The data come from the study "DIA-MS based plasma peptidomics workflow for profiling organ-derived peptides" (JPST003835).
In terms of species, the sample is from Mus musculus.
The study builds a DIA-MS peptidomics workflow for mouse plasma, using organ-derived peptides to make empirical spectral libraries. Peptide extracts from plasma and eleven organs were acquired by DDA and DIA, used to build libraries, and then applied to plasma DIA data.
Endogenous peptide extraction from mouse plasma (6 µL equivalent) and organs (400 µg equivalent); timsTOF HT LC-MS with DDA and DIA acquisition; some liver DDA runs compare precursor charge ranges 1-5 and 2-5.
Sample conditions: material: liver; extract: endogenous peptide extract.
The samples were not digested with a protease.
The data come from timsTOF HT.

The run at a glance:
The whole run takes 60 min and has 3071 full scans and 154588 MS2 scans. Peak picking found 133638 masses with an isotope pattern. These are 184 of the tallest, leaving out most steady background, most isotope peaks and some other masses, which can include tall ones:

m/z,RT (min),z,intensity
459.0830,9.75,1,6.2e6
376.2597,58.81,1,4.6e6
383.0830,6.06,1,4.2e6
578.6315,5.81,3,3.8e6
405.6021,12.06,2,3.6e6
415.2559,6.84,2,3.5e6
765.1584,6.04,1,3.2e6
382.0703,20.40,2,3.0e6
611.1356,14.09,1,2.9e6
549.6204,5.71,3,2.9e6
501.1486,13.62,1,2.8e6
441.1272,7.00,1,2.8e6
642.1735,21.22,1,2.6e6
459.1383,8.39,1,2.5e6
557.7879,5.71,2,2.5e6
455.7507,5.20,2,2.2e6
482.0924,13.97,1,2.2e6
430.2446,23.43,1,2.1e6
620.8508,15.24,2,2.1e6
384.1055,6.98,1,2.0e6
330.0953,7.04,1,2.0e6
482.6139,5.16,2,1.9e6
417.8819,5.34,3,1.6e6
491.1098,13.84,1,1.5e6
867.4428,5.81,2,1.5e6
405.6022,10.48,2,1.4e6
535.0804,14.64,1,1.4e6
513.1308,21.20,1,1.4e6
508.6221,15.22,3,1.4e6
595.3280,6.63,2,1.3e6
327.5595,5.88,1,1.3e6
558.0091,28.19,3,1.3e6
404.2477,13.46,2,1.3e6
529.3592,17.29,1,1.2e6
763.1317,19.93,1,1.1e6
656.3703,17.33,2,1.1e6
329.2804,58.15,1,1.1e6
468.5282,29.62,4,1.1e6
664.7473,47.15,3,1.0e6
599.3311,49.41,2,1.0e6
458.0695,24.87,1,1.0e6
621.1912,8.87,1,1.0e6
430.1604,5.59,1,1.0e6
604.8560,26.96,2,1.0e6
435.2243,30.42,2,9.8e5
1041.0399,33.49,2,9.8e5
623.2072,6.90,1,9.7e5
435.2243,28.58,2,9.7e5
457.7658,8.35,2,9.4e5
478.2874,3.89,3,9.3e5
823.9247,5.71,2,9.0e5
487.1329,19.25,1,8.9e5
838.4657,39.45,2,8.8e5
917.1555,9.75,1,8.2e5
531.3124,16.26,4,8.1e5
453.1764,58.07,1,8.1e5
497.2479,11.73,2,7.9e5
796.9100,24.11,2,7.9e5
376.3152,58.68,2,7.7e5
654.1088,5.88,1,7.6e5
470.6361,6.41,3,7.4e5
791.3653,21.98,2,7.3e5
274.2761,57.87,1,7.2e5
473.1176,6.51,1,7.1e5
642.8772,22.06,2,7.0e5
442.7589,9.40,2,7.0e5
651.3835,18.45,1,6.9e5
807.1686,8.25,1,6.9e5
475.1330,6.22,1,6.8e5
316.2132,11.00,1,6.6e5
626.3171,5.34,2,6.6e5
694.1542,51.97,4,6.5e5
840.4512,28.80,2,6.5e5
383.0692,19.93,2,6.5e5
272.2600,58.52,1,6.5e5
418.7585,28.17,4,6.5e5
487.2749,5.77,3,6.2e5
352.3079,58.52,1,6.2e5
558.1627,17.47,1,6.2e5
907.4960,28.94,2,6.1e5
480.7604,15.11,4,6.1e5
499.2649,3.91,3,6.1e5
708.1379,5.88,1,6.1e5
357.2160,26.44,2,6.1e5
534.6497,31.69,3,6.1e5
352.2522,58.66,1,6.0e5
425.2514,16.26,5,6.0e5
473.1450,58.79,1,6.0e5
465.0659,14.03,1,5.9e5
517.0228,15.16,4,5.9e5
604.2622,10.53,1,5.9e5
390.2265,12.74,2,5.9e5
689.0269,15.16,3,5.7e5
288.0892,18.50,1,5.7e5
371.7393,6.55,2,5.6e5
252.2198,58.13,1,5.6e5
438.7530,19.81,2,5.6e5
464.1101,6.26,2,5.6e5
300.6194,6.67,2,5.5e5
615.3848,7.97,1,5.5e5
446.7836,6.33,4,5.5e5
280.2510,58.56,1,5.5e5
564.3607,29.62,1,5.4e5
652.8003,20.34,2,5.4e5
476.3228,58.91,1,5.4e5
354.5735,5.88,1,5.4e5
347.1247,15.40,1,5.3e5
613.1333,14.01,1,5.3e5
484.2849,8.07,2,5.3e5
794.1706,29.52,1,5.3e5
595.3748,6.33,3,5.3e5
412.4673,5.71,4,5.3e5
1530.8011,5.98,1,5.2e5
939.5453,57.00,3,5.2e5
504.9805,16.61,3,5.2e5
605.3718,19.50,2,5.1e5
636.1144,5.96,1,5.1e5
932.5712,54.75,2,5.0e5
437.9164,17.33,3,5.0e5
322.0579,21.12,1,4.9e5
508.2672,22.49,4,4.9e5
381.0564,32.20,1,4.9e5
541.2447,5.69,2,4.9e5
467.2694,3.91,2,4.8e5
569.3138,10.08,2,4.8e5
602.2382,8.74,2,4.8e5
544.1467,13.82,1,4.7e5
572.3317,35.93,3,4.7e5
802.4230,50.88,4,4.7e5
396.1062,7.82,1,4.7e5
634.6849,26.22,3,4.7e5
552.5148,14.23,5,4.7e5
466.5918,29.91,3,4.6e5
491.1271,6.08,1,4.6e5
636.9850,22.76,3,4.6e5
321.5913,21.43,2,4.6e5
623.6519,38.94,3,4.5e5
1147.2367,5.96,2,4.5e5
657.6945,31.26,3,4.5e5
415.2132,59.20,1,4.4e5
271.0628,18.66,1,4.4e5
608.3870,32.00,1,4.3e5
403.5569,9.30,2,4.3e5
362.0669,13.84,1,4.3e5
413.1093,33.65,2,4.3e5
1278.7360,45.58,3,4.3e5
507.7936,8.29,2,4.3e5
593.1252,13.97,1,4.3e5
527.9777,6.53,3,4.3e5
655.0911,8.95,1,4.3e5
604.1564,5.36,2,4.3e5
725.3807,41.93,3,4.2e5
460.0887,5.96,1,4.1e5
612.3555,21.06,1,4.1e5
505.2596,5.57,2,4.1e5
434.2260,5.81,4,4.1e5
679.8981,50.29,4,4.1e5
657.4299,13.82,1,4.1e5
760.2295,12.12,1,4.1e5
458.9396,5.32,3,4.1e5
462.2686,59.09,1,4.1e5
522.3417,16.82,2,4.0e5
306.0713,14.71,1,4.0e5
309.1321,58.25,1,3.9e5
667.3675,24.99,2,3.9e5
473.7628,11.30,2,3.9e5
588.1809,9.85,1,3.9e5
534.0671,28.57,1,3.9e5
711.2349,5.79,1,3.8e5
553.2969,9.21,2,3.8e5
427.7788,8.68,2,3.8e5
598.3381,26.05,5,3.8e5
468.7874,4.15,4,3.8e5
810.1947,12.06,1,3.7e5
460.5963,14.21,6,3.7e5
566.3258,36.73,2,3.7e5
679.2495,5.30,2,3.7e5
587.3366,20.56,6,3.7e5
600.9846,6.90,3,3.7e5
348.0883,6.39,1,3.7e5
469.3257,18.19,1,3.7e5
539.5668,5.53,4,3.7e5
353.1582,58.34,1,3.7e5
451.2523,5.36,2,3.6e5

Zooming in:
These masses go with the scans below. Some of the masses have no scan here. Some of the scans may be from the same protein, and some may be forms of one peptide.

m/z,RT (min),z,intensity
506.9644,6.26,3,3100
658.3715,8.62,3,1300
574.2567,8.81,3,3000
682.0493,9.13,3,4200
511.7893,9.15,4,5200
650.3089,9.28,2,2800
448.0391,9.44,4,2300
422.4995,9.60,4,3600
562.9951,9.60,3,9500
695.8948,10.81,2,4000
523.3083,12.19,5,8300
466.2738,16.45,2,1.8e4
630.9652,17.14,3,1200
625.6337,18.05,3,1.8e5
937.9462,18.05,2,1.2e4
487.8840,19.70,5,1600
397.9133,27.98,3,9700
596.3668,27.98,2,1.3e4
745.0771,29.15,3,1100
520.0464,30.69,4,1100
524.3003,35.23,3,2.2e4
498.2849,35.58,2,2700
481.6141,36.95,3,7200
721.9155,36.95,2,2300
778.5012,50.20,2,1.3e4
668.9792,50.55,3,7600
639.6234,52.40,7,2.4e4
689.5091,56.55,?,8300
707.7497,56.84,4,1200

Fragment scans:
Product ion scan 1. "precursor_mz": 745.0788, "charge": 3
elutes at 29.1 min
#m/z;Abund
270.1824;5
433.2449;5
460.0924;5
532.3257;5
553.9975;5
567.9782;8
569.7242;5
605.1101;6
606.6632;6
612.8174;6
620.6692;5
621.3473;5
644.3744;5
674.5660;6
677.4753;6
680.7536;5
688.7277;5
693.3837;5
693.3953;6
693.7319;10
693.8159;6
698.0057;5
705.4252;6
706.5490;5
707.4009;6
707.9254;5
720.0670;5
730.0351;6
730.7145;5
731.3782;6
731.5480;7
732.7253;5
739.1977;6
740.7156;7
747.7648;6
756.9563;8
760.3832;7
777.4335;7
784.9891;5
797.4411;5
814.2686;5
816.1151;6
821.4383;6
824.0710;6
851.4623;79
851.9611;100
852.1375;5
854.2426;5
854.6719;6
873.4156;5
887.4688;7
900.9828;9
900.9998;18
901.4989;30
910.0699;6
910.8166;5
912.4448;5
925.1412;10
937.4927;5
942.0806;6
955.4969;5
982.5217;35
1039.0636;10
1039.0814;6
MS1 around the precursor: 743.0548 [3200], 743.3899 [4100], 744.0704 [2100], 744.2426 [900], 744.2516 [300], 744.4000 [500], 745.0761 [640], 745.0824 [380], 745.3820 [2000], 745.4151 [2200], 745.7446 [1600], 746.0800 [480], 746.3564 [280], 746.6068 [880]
Ranking:
1. GVIYVPLTDKEKQWSRWK [about even, 60%]
2. something unlisted [about even, 40%]
Protein: Protein-L-isoaspartate(D-aspartate) O-methyltransferase (Pcmt1, P23506), if the peptide is right
Fragment assignments:
270.1824  b3
433.2449  b4
851.4623  y13^2+
851.9611  y13^2+ iso1
900.9998  y14^2+
901.4989  y14^2+ iso1
982.5217  y15^2+
1039.0636  y16^2+

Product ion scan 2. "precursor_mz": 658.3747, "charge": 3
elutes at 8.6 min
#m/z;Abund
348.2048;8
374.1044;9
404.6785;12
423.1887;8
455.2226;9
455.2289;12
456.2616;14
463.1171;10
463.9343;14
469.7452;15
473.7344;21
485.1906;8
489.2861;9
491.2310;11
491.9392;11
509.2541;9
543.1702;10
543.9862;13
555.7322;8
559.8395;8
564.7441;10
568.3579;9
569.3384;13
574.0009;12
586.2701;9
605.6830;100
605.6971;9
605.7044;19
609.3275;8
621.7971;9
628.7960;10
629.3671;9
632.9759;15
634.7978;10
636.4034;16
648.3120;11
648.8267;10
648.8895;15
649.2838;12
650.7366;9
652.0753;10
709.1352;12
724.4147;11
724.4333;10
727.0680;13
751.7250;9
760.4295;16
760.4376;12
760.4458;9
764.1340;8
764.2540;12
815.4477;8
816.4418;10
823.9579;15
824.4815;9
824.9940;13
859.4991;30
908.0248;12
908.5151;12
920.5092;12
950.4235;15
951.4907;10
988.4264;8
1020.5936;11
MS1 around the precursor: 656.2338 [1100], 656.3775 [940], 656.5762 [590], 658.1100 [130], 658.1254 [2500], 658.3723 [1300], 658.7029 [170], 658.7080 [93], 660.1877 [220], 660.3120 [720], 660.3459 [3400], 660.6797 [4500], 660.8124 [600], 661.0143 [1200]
Ranking:
1. SAPAQAPKGAQAPKGAQAPVK [highly likely, 90%]
Protein: Large ribosomal subunit protein eL29 (Rpl29, P47915)
Fragment assignments:
455.2226  b5
724.4147  y15^2+
815.4477  y17-17^2+
823.9579  y17^2+
859.4991  y18^2+
908.0248  y19^2+

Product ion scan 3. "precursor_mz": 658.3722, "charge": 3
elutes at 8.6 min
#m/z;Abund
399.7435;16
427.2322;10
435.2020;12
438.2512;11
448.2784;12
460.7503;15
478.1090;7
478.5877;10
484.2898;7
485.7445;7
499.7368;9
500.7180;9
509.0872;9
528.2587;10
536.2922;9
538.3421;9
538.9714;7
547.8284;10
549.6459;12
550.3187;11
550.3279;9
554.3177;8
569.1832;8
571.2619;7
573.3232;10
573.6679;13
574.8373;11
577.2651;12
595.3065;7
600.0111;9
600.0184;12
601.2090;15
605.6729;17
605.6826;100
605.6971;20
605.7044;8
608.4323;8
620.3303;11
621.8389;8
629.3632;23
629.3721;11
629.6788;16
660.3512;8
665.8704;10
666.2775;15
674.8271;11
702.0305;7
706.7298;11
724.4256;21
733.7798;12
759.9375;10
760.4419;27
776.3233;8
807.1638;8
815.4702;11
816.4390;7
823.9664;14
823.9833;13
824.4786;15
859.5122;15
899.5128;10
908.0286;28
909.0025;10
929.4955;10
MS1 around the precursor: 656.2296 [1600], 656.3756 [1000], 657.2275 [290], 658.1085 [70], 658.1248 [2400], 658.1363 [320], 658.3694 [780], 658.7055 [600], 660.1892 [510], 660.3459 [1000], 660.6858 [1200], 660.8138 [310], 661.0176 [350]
The same precursor as scan 2 and at about the same time. Shared peaks include that scan's y15^2+, y17^2+ and y19^2+.
Ranking:
1. SAPAQAPKGAQAPKGAQAPVK [highly likely, 90%]
Protein: Large ribosomal subunit protein eL29 (Rpl29, P47915)
Fragment assignments:
399.7435  y8^2+
448.2784  y9^2+
547.8284  y11^2+
605.6826  y19^3+
629.3632  y20^3+
724.4256  y15^2+
759.9375  y16^2+
815.4702  y17-17^2+
823.9664  y17^2+
899.5128  y19-17^2+
908.0286  y19^2+

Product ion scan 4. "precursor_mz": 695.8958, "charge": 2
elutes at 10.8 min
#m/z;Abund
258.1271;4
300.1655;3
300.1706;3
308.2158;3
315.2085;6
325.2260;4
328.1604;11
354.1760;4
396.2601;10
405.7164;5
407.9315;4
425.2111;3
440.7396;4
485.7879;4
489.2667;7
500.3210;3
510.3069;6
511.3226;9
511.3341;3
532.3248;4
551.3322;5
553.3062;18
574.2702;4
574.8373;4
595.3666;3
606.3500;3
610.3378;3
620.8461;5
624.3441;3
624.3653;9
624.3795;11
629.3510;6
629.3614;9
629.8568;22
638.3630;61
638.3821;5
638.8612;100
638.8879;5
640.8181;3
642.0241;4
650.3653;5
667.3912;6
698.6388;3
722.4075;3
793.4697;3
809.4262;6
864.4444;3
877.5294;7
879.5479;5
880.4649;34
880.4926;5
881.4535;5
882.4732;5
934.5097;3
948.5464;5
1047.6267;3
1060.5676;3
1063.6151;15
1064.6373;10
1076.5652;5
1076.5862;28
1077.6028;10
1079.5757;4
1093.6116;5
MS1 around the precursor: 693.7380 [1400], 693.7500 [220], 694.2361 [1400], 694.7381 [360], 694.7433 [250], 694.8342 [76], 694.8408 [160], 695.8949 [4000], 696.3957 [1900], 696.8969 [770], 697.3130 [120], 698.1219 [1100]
Ranking:
1. GAQAPKGAQAPVKAP [almost certain, 99%]
Protein: Large ribosomal subunit protein eL29 (Rpl29, P47915)
Fragment assignments:
300.1655  a4
315.2085  y3
325.2260  internal PVK
328.1604  b4
396.2601  y4-18
425.2111  b5
440.7396  b10^2+
489.2667  b11^2+
511.3226  y5
532.3248  y11^2+
553.3062  b6
610.3378  b7
629.3614  b14-18^2+
629.8568  b14-17^2+
638.3630  b14^2+
667.3912  y14^2+
809.4262  b9
880.4649  b10
1063.6151  y11
1076.5862  b12

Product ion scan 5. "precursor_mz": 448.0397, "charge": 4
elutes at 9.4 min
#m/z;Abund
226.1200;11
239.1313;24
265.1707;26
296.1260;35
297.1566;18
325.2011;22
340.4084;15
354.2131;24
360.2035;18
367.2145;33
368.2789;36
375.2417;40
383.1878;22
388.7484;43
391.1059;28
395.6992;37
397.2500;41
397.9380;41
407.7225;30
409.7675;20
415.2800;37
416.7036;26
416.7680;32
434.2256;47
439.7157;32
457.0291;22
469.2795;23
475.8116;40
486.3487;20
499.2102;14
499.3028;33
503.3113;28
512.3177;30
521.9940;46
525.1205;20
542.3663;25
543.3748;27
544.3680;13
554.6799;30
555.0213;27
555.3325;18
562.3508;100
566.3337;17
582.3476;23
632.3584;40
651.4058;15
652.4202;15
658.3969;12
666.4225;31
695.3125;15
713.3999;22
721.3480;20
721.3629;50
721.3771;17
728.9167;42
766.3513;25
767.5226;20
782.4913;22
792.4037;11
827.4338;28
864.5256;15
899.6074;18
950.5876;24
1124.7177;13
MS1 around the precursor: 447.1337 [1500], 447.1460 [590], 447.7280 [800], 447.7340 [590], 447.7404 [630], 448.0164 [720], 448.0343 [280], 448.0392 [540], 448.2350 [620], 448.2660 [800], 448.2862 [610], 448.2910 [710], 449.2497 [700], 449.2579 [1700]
Ranking:
1. KPQAIKPKMPKGPKLK [highly likely, 90%]
Protein: Large ribosomal subunit protein eL29 (Rpl29, P47915)
Fragment assignments:
325.2011  b6-17^2+
354.2131  b3
375.2417  y10^3+
521.9940  y14^3+
542.3663  y5
562.3508  y10^2+
666.4225  b6
767.5226  y7
782.4913  y14^2+

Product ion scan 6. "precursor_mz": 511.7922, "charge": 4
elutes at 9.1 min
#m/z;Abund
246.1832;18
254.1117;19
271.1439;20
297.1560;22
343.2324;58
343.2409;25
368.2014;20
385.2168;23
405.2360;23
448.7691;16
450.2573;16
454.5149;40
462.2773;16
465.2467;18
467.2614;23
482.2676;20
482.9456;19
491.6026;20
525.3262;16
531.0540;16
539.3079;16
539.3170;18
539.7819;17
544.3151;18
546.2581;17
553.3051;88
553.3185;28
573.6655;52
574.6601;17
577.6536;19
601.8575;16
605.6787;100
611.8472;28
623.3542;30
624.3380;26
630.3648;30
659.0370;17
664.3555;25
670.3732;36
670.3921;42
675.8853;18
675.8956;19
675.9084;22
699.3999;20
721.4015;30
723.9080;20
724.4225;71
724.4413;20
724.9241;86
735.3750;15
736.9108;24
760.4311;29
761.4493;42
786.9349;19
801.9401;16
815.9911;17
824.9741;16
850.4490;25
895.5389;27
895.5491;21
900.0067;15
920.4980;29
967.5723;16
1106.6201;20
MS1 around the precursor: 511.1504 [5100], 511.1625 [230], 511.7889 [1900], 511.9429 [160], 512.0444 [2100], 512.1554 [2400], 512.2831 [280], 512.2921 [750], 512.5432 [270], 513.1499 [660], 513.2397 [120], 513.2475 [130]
Ranking:
1. ASAPAQAPKGAQAPKGAQAPVK [highly likely, 90%]
Protein: Large ribosomal subunit protein eL29 (Rpl29, P47915)
Fragment assignments:
246.1832  y2
297.1560  internal PAQ
343.2324  y3
385.2168  internal KGAQ
465.2467  internal PAQAP
539.3079  y11-17^2+
539.7819  b12^2+
553.3051  internal PKGAQA
605.6787  y19^3+
611.8472  y13^2+
670.3921  y7
675.8956  y14^2+
724.4225  y15^2+
724.9241  y15^2+ iso1
895.5389  y9

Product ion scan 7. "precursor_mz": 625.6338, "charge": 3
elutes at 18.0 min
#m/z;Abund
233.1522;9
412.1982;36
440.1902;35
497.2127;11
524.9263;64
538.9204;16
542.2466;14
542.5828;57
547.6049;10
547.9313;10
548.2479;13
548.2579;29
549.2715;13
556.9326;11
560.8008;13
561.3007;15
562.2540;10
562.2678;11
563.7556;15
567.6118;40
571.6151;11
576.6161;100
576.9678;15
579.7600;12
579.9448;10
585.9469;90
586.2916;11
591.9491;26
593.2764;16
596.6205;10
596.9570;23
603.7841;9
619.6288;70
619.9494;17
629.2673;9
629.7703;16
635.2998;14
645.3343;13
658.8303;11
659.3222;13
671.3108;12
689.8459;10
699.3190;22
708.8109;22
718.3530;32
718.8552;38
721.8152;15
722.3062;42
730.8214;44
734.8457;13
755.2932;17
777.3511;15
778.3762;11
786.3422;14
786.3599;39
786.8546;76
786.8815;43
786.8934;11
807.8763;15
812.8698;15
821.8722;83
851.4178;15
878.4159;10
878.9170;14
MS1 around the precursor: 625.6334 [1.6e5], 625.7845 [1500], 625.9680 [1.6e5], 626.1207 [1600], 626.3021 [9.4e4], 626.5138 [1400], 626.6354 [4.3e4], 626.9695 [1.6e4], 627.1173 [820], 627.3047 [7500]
Ranking:
1. SSGAHGEEGSARMWKALT [almost certain, 99%]
Protein: Cytochrome c oxidase subunit 6A1, mitochondrial (Cox6a1, P43024)
Fragment assignments:
233.1522  y2
440.1902  b5
497.2127  b6
560.8008  y10^2+
561.3007  y10^2+ iso1
563.7556  b12^2+
567.6118  y16^3+
596.6205  y17^3+
619.6288  precursor-18^3+
619.9494  precursor-17^3+
629.2673  b13^2+
689.8459  y12^2+
718.3530  y13^2+
718.8552  y13^2+ iso1
722.3062  b14^2+
755.2932  b8
777.3511  b15-18^2+
778.3762  y14-17^2+
786.3599  b15^2+
786.8815  y14^2+
812.8698  b16-18^2+
821.8722  b16^2+
878.4159  b17^2+
878.9170  b17^2+ iso1

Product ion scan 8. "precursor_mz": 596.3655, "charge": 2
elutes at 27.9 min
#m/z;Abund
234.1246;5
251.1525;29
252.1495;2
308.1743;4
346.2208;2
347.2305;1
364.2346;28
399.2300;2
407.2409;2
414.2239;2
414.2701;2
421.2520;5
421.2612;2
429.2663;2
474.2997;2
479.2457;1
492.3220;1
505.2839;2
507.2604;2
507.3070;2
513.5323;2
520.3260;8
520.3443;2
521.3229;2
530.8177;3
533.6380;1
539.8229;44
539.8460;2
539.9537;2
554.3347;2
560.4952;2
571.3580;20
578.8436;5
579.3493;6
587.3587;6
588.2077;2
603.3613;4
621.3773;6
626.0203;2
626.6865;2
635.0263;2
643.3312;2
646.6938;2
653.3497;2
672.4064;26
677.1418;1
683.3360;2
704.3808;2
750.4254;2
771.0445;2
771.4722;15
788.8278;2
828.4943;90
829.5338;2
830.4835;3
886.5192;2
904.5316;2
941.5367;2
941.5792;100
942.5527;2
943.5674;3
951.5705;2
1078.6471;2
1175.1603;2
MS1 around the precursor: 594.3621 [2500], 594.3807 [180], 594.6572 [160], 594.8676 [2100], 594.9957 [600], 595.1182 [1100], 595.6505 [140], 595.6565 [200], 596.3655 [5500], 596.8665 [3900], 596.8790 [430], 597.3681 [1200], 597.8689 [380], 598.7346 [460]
Ranking:
1. LHLGVTPSVLR [almost certain, 99%]
Protein: Tripeptidyl-peptidase 1 (Tpp1, O89023)
Fragment assignments:
251.1525  b2
308.1743  internal HLG
346.2208  b3-18
364.2346  b3
407.2409  internal HLGV
421.2520  b4
474.2997  y4
520.3260  b5
530.8177  y10-18^2+
539.8229  y10^2+
554.3347  y5-17
571.3580  y5
587.3587  precursor-18^2+
603.3613  b6-18
621.3773  b6
672.4064  y6
771.4722  y7
828.4943  y8
886.5192  b9-18
904.5316  b9
941.5792  y9
1078.6471  y10

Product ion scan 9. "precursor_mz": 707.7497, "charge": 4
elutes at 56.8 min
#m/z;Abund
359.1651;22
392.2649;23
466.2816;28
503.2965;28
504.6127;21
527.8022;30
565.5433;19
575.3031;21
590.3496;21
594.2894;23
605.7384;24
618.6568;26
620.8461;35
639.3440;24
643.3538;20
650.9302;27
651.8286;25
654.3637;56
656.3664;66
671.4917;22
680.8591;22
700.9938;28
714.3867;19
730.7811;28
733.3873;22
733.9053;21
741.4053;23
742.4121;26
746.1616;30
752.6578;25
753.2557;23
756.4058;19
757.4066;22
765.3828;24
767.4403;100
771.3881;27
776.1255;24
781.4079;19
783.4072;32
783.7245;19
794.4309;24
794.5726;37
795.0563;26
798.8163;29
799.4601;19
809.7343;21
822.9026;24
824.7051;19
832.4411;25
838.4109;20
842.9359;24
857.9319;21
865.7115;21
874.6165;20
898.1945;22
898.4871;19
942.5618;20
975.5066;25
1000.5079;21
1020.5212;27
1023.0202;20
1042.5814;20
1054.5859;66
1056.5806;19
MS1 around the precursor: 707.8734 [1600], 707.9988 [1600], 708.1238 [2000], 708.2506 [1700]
Ranking: unknown

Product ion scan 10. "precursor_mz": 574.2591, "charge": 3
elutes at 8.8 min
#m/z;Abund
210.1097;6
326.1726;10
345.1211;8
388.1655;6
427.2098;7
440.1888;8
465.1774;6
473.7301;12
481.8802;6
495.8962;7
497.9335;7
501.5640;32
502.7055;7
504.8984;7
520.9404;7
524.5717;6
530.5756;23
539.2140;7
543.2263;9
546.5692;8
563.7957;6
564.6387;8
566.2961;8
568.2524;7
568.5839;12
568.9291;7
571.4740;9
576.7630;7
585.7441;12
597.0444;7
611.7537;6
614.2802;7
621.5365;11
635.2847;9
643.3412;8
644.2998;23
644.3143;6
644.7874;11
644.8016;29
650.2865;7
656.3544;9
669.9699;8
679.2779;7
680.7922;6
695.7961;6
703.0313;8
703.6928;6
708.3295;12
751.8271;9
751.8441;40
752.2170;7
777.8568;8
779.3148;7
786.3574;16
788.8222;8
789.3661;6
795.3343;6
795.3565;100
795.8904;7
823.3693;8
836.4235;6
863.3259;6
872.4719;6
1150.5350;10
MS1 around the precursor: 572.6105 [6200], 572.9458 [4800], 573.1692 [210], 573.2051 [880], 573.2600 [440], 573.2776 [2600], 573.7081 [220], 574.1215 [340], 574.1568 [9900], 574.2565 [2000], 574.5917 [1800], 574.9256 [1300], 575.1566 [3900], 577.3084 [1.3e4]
Ranking:
1. MSSGAHGEEGSARMWK [highly likely, 90%]
Protein: Cytochrome c oxidase subunit 6A1, mitochondrial (Cox6a1, P43024)
Fragment assignments:
345.1211  b4-18
473.7301  y8-18^2+
501.5640  y14^3+
530.5756  y15^3+
568.2524  precursor-18^3+
568.5839  precursor-17^3+
644.2998  y11^2+
644.8016  y11^2+ iso1
708.3295  y13^2+
751.8441  y14^2+
779.3148  b15-17^2+
786.3574  y15-18^2+
795.3565  y15^2+
1150.5350  y10

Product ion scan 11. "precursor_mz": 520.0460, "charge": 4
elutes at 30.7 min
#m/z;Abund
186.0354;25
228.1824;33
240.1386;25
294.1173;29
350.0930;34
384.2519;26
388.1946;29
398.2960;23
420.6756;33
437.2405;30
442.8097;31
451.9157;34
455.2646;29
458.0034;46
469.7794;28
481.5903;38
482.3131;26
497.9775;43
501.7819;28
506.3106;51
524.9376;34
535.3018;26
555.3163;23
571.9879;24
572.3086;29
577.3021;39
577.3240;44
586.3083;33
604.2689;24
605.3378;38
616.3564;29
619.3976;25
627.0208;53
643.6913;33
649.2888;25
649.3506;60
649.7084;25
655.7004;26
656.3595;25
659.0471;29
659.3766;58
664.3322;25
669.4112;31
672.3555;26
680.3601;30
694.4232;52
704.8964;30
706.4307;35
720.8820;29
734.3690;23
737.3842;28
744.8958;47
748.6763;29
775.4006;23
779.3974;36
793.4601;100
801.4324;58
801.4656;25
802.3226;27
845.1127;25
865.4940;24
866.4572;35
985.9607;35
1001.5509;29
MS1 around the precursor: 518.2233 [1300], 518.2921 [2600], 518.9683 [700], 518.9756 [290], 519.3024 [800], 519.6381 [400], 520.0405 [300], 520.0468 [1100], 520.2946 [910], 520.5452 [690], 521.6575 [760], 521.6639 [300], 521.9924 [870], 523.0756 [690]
Ranking:
1. ISFKLEEKTAHSSLALFR [almost certain, 99%]
Protein: SPRY domain-containing protein 4 (Spryd4, Q91WK1)
Fragment assignments:
506.3106  y4
577.3240  y15^3+
619.3976  y5
680.3601  y12^2+
706.4307  y6
720.8820  b13-18^2+
744.8958  y13^2+
793.4601  y7
801.4324  y14^2+
865.4940  y15^2+
1001.5509  y9

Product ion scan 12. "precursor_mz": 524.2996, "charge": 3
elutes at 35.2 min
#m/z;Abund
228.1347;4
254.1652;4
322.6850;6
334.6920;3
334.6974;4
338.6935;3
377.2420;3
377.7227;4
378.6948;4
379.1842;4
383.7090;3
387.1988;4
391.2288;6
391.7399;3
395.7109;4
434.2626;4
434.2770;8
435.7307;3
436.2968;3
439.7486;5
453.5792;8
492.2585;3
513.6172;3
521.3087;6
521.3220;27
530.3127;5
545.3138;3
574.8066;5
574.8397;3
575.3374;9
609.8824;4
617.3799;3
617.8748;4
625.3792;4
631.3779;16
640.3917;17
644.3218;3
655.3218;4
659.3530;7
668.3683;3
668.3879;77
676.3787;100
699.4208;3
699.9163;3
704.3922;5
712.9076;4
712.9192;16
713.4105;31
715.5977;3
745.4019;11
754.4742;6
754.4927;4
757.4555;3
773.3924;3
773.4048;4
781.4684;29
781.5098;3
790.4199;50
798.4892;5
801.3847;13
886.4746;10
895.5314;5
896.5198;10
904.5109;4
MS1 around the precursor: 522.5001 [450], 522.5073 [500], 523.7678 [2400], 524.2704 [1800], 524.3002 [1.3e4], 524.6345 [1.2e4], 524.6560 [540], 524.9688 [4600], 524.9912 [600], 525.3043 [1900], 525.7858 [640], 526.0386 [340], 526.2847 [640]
Ranking:
1. RPPLGFLNPRLYQ [almost certain, 99%]
Protein: Tripeptidyl-peptidase 1 (Tpp1, O89023)
Fragment assignments:
228.1347  internal LN
254.1652  b2
334.6974  b6^2+
338.6935  y5^2+
387.1988  y6-17^2+
395.7109  y6^2+
439.7486  b8-17^2+
521.3220  b5
530.3127  internal PRLY
574.8397  b10^2+
631.3779  b11^2+
640.3917  a6
659.3530  y5-17
668.3879  b6
676.3787  y5
704.3922  b12-17^2+
712.9076  b12^2+
773.3924  y6-17
781.4684  b7
790.4199  y6
886.4746  y7-17
895.5314  b8

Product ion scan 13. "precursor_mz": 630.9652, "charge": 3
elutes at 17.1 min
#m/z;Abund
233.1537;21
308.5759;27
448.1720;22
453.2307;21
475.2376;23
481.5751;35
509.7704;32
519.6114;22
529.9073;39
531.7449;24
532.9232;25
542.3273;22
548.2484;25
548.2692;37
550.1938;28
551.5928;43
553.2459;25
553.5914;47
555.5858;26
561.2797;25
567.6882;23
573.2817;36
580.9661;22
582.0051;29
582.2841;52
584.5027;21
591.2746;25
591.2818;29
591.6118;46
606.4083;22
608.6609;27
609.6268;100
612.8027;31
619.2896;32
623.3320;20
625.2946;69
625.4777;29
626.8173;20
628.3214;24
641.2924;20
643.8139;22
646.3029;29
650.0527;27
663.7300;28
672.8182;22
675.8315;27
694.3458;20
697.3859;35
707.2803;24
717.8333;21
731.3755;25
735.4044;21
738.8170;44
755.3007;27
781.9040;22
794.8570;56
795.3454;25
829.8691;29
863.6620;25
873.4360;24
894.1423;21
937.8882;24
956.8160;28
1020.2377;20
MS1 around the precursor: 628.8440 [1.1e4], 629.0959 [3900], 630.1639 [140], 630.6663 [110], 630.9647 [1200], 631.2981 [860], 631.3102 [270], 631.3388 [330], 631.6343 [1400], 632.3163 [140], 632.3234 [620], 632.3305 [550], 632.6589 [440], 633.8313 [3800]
Against scan 7, this peptide measures about 15.99 Da heavier. Recurring here: that scan's b8 and y2. Shifted by that mass, divided by the ion's charge: that scan's b16^2+ to 829.8691.
Ranking:
1. SSGAHGEEGSARM(ox)WKALT [about even, 60%]
2. something unlisted [about even, 40%]
Protein: Cytochrome c oxidase subunit 6A1, mitochondrial (Cox6a1, P43024), if the peptide is right
Fragment assignments:
233.1537  y2
609.6268  precursor-64^3+
625.2946  precursor-17^3+
717.8333  y13-17^2+
755.3007  b8
829.8691  b16^2+

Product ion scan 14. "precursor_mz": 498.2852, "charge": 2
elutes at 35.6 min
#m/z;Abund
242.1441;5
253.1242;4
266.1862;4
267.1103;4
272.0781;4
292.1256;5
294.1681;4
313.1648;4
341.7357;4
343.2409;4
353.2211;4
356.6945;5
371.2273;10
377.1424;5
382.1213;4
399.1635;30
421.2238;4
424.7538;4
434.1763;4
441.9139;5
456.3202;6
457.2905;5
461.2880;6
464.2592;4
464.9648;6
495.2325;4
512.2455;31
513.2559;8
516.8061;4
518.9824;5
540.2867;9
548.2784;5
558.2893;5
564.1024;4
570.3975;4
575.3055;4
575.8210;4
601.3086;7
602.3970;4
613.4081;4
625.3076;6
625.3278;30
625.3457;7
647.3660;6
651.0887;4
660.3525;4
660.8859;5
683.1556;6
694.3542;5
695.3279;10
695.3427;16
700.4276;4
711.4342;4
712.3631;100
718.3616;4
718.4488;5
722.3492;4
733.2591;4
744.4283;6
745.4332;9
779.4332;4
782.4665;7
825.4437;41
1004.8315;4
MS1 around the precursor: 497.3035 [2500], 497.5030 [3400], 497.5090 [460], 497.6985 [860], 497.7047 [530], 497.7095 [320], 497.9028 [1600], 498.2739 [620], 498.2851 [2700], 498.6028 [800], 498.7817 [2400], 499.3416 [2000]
Ranking:
1. GILSLINEH [almost certain, 99%]
Protein: Tripeptidyl-peptidase 1 (Tpp1, O89023)
Fragment assignments:
266.1862  b3-18
267.1103  y2-18
313.1648  y5^2+
353.2211  b4-18
371.2273  b4
399.1635  y3
512.2455  y4
625.3278  y5
694.3542  y6-18
695.3427  y6-17
711.4342  b7
712.3631  y6
825.4437  y7

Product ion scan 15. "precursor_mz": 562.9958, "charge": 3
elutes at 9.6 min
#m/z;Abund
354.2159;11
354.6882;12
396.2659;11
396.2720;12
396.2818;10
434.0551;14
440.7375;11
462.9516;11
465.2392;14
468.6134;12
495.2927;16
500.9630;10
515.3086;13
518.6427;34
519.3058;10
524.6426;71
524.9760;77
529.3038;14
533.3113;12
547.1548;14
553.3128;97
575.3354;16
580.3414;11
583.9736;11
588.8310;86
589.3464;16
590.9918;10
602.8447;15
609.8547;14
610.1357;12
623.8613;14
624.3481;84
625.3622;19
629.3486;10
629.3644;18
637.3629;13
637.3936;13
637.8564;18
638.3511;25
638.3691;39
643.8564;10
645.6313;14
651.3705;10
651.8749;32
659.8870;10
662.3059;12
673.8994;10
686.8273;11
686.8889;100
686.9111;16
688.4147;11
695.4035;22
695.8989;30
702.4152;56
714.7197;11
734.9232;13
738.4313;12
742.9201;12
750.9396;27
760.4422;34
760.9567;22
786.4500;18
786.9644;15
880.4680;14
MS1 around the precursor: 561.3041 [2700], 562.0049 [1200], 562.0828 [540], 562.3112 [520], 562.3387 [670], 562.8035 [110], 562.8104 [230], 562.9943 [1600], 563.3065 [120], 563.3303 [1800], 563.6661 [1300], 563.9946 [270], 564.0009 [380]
Compared with scan 4, this peptide measures about 296.19 Da heavier. Shifted by that mass, divided by the ion's charge: that scan's b4 to 624.3481 (b7 here), b10^2+ to 588.8310 (b13^2+ here), b11^2+ to 637.3629 (b14^2+ here), b14^2+ to 786.4500 (b17^2+ here).
Ranking:
1. APKGAQAPKGAQAPVKAP [almost certain, 99%]
Protein: Large ribosomal subunit protein eL29 (Rpl29, P47915)
Fragment assignments:
354.2159  b4
396.2659  y4-18
553.3128  b6
588.8310  b13^2+
624.3481  b7
637.3629  b14^2+
686.8889  b15^2+
695.8989  y15^2+
750.9396  b16^2+
786.4500  b17^2+

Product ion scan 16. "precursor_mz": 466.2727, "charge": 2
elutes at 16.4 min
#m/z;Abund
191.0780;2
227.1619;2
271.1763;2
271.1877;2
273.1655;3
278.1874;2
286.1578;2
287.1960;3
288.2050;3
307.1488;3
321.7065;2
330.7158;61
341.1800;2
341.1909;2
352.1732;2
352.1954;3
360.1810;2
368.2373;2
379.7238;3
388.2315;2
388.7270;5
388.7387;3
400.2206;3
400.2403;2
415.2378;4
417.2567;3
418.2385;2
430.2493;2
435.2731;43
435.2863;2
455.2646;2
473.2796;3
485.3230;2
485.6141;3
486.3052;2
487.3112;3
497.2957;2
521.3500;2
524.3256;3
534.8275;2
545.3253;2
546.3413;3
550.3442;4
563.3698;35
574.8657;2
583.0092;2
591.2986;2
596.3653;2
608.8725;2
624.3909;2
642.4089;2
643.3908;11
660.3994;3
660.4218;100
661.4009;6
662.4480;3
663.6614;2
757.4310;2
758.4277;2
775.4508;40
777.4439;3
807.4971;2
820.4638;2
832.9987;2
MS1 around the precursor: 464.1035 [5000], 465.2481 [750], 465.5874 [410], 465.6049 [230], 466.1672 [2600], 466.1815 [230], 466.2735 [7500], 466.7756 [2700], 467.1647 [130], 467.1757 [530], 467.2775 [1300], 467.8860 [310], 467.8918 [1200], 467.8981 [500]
Ranking:
1. GVDPKFLR [almost certain, 99%]
Protein: Large ribosomal subunit protein eL29 (Rpl29, P47915)
Fragment assignments:
271.1763  y2-17
288.2050  y2
330.7158  y5^2+
388.2315  y6^2+
435.2731  y3
546.3413  y4-17
563.3698  y4
643.3908  y5-17
660.4218  y5
757.4310  b7
758.4277  y6-17
775.4508  y6

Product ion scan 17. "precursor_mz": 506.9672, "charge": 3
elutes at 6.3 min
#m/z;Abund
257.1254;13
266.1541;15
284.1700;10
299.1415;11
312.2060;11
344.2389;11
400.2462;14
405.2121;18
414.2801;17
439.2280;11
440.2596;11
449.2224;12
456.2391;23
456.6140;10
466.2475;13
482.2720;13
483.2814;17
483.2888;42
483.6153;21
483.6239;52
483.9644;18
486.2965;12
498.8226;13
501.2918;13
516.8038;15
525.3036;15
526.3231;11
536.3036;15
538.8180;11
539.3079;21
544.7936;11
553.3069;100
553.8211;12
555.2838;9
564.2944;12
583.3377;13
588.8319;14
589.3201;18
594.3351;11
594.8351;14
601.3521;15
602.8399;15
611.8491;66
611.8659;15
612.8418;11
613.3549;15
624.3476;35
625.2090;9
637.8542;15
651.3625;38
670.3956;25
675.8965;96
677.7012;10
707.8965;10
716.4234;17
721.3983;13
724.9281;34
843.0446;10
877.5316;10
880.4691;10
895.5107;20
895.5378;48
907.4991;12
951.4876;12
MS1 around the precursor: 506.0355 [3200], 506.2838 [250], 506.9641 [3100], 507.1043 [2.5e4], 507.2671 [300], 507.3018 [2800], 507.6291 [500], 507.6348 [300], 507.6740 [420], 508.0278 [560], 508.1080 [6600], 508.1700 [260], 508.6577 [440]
Relative to scan 15, this peptide measures about 168.09 Da lighter. The peaks in common include that scan's b6, b7 and b13^2+. Shifted by that mass, divided by the ion's charge: scan 15's y15^2+ to 611.8491 (y13^2+ here).
Ranking:
1. APKGAQAPKGAQAPVK [almost certain, 99%]
Protein: Large ribosomal subunit protein eL29 (Rpl29, P47915)
Fragment assignments:
257.1254  internal GAQ
482.2720  internal PKGAQ
483.2814  y15^3+
483.6153  y15^3+ iso1
501.2918  precursor-17^3+
525.3036  y5-17
539.3079  y11-17^2+
544.7936  b12-17^2+
553.3069  b6
583.3377  y12^2+
588.8319  b13^2+
611.8491  y13^2+
624.3476  b7
670.3956  y7
675.8965  y14^2+
721.3983  b8
895.5378  y9

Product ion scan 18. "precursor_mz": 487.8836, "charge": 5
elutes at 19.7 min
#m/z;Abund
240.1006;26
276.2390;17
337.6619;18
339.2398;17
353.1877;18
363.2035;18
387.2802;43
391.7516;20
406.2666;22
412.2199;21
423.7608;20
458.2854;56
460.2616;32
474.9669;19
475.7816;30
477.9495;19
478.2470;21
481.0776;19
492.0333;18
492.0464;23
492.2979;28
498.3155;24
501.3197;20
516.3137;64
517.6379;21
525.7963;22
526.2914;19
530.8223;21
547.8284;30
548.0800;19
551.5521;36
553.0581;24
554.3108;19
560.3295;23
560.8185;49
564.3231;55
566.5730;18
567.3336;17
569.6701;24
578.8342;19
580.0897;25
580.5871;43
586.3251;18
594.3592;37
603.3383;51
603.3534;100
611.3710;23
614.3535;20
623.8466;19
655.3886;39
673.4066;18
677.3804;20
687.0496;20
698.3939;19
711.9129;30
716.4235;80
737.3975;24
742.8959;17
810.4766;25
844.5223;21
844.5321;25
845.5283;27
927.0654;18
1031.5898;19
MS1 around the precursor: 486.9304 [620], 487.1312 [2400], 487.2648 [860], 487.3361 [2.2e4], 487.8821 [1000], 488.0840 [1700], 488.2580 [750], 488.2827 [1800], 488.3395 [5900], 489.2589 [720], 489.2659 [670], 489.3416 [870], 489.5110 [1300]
Ranking:
1. TEQLPKFKAKHPDAKLSELVR [highly likely, 90%]
Protein: Transcription factor A, mitochondrial (Tfam, P40630)
Fragment assignments:
339.2398  internal LPK
412.2199  internal PDAK
458.2854  y8^2+
501.3197  internal PKFK
516.3137  y4
564.3231  y10^2+
586.3251  y5-17
603.3534  y5
623.8466  y11-18^2+
655.3886  y17^3+
716.4235  y6
844.5223  y7

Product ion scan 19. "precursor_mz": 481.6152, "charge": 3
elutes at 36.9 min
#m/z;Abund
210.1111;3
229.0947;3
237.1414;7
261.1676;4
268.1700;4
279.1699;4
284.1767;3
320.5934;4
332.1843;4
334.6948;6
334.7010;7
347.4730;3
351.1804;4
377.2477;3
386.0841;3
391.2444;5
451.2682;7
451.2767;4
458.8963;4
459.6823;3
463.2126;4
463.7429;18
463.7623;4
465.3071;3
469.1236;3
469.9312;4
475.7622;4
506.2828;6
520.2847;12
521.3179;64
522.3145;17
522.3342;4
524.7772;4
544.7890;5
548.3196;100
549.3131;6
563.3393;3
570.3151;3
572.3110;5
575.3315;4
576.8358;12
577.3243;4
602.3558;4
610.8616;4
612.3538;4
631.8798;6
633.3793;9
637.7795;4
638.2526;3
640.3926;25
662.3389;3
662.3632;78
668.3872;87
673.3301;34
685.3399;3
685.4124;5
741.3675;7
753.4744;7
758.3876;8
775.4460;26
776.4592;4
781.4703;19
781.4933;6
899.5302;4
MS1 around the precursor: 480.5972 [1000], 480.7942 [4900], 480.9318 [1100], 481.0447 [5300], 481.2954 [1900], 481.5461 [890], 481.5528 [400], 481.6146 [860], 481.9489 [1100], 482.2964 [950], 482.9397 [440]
Against scan 12, the neutral mass is about 128.05 Da lighter. Recurring here: that scan's b5, b6, b6^2+ and b7. Moved by the same mass: scan 12's y5 to 548.3196 (y4 here), y6 to 662.3632 (y5 here).
Ranking:
1. RPPLGFLNPRLY [highly likely, 90%]
Protein: Tripeptidyl-peptidase 1 (Tpp1, O89023)
Fragment assignments:
261.1676  b5^2+
334.6948  b6^2+
391.2444  b7^2+
451.2682  y3
521.3179  b5
548.3196  y4
640.3926  a6
662.3632  y5
668.3872  b6
753.4744  a7
775.4460  y6
781.4703  b7

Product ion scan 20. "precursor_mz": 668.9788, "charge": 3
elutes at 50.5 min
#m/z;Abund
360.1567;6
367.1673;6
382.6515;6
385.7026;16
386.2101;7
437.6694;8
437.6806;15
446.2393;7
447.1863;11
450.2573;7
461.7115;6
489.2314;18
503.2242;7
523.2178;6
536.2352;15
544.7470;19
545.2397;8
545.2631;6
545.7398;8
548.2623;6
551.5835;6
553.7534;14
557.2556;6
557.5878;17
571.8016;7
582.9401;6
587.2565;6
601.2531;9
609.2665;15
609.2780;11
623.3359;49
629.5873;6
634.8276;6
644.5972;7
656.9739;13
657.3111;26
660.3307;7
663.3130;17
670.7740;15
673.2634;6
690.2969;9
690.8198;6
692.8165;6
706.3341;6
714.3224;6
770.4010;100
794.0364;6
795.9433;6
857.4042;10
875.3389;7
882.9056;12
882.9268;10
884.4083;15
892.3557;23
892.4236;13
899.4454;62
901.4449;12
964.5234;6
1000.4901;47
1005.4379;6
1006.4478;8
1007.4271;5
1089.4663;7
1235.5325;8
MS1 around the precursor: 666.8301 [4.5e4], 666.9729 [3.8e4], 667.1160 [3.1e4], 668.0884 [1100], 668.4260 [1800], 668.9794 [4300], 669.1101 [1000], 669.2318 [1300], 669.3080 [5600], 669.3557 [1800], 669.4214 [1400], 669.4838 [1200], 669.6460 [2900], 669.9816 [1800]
Ranking:
1. QYFHNSDLTEFMRLFG [highly likely, 90%]
Protein: Tripeptidyl-peptidase 1 (Tpp1, O89023)
Fragment assignments:
385.7026  y6^2+
437.6806  b7-18^2+
503.2242  b8^2+
544.7470  b9-18^2+
545.2397  b9-17^2+
545.7398  b9-17^2+ iso1
553.7534  b9^2+
609.2665  b10-18^2+
623.3359  y5
673.2634  b5-17
690.2969  b5
706.3341  y12-18^2+
770.4010  y6
857.4042  y14^2+
875.3389  b7-17
882.9056  b14-18^2+
892.3557  b7
899.4454  y7
1000.4901  y8
1005.4379  b8
1089.4663  b9-17
1235.5325  b10

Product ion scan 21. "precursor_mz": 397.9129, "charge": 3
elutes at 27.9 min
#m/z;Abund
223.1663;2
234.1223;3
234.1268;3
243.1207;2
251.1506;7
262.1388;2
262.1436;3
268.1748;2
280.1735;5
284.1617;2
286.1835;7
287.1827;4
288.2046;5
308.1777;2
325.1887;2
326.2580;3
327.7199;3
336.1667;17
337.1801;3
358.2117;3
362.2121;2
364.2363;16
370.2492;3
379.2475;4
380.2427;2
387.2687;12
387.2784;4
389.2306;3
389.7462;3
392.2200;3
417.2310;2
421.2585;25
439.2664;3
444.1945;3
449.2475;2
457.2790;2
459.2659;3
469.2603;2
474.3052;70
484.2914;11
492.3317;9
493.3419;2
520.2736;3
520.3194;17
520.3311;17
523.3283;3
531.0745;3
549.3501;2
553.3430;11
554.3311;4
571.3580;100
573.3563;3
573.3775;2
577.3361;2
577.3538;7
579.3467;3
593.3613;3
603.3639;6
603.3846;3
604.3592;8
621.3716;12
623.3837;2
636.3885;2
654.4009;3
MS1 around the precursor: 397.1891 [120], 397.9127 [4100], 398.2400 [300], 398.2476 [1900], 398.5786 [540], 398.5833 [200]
The same neutral mass as scan 8, in a different charge state and at about the same time. The peaks in common include that scan's b2, b3, b4, b5, b6, y4 and y5.
Ranking:
1. LHLGVTPSVLR [almost certain, 99%]
Protein: Tripeptidyl-peptidase 1 (Tpp1, O89023)
Fragment assignments:
251.1506  b2
284.1617  internal PSV
286.1835  y5^2+
288.2046  y2
364.2363  b3
370.2492  y3-17
387.2687  y3
421.2585  b4
457.2790  y4-17
474.3052  y4
492.3317  a5
520.3194  b5
553.3430  y5-18
554.3311  y5-17
571.3580  y5
603.3639  b6-18
621.3716  b6
654.4009  y6-18

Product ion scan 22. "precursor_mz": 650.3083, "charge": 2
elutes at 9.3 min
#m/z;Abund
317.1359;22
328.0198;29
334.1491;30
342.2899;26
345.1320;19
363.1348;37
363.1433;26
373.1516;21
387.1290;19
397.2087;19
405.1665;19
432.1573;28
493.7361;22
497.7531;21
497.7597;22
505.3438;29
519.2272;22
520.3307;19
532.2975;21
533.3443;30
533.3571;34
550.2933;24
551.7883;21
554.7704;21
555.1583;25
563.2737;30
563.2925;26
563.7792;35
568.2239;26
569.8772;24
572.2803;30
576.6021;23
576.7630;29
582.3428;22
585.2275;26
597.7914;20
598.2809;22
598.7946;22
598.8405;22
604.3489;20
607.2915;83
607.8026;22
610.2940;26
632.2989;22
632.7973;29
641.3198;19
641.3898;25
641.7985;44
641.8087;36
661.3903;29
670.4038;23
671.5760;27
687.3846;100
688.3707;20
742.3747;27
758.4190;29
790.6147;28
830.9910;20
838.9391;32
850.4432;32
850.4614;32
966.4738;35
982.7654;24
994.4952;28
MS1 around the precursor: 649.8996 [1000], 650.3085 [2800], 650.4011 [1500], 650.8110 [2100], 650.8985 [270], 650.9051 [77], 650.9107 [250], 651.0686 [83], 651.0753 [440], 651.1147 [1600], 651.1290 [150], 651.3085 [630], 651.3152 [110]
Ranking:
1. SSMGSYPKKPMS [almost certain, 99%]
Protein: Transcription factor A, mitochondrial (Tfam, P40630)
Fragment assignments:
334.1491  y3
363.1348  b4
432.1573  b5-18
497.7531  y9^2+
554.7704  y10-17^2+
563.2737  y10^2+
563.7792  y10^2+ iso1
582.3428  internal PKKPM
597.7914  b11^2+
598.2809  y11-17^2+
641.7985  precursor-17^2+
687.3846  y6
850.4432  y7
966.4738  b9
994.4952  y9

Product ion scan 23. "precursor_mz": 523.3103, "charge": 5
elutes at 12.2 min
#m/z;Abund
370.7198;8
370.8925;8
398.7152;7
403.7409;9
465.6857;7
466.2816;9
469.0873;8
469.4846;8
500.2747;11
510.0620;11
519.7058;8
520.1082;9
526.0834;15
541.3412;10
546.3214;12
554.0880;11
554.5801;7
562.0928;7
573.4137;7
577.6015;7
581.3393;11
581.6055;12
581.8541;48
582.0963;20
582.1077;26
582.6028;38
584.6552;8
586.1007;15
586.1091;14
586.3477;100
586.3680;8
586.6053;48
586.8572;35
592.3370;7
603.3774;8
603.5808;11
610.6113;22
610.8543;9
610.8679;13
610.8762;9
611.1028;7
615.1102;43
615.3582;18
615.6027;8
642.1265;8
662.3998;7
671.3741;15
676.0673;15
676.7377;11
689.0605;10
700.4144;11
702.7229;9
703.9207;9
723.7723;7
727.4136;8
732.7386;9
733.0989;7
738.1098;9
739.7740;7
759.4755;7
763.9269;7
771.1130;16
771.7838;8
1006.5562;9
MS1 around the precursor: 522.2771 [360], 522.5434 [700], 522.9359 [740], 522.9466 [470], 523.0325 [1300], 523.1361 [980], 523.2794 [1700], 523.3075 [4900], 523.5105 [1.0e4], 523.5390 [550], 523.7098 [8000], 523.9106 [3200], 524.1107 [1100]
Ranking:
1. GVDPKFLRNMRFAKKHNKKGLK [about even, 60%]
2. something unlisted [about even, 40%]
Protein: Large ribosomal subunit protein eL29 (Rpl29, P47915), if the peptide is right
Fragment assignments:
469.0873  y19^5+
519.7058  precursor-18^5+
573.4137  y5

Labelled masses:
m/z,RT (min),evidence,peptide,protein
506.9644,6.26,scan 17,APKGAQAPKGAQAPVK,Rpl29
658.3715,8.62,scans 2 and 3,SAPAQAPKGAQAPKGAQAPVK,Rpl29
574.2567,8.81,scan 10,MSSGAHGEEGSARMWK,Cox6a1
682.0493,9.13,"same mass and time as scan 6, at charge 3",ASAPAQAPKGAQAPKGAQAPVK,Rpl29
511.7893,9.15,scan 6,ASAPAQAPKGAQAPKGAQAPVK,Rpl29
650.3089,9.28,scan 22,SSMGSYPKKPMS,Tfam
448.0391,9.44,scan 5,KPQAIKPKMPKGPKLK,Rpl29
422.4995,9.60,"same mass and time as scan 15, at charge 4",APKGAQAPKGAQAPVKAP,Rpl29
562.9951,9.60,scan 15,APKGAQAPKGAQAPVKAP,Rpl29
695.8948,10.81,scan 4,GAQAPKGAQAPVKAP,Rpl29
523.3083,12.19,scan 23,GVDPKFLRNMRFAKKHNKKGLK (uncertain),"Rpl29, if the peptide is right"
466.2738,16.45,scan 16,GVDPKFLR,Rpl29
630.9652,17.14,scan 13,SSGAHGEEGSARM(ox)WKALT (uncertain),"Cox6a1, if the peptide is right"
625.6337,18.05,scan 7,SSGAHGEEGSARMWKALT,Cox6a1
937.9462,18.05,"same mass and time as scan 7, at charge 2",SSGAHGEEGSARMWKALT,Cox6a1
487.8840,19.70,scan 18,TEQLPKFKAKHPDAKLSELVR,Tfam
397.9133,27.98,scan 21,LHLGVTPSVLR,Tpp1
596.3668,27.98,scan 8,LHLGVTPSVLR,Tpp1
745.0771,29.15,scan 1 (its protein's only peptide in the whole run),GVIYVPLTDKEKQWSRWK (uncertain),"Pcmt1, if the peptide is right (rests on one peptide)"
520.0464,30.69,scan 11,ISFKLEEKTAHSSLALFR,Spryd4
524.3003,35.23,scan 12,RPPLGFLNPRLYQ,Tpp1
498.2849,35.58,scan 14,GILSLINEH,Tpp1
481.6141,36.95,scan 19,RPPLGFLNPRLY,Tpp1
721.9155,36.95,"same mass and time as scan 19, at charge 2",RPPLGFLNPRLY,Tpp1
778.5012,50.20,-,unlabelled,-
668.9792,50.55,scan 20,QYFHNSDLTEFMRLFG,Tpp1
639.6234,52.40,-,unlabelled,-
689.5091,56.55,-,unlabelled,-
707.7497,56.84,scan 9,unlabelled,-

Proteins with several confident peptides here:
- Scans 2, 3, 4, 5, 6, 15, 16 and 17: 7 peptides of Large ribosomal subunit protein eL29 (Rpl29, P47915). These scans cover residues 34-41, 77-92 and 137-160 of its 160 residues. Scan 23 may belong here too.
- Scans 7 and 10: 2 peptides of Cytochrome c oxidase subunit 6A1, mitochondrial (Cox6a1, P43024). These scans cover residues 26-44 of its 111 residues. Scan 13 may belong here too.
- Scans 8, 12, 14, 19, 20 and 21: 5 peptides of Tripeptidyl-peptidase 1 (Tpp1, O89023). These scans cover residues 195-205, 232-247, 482-490 and 496-508 of its 562 residues.
- Scans 18 and 22: 2 peptides of Transcription factor A, mitochondrial (Tfam, P40630). These scans cover residues 43-54 and 61-81 of its 243 residues.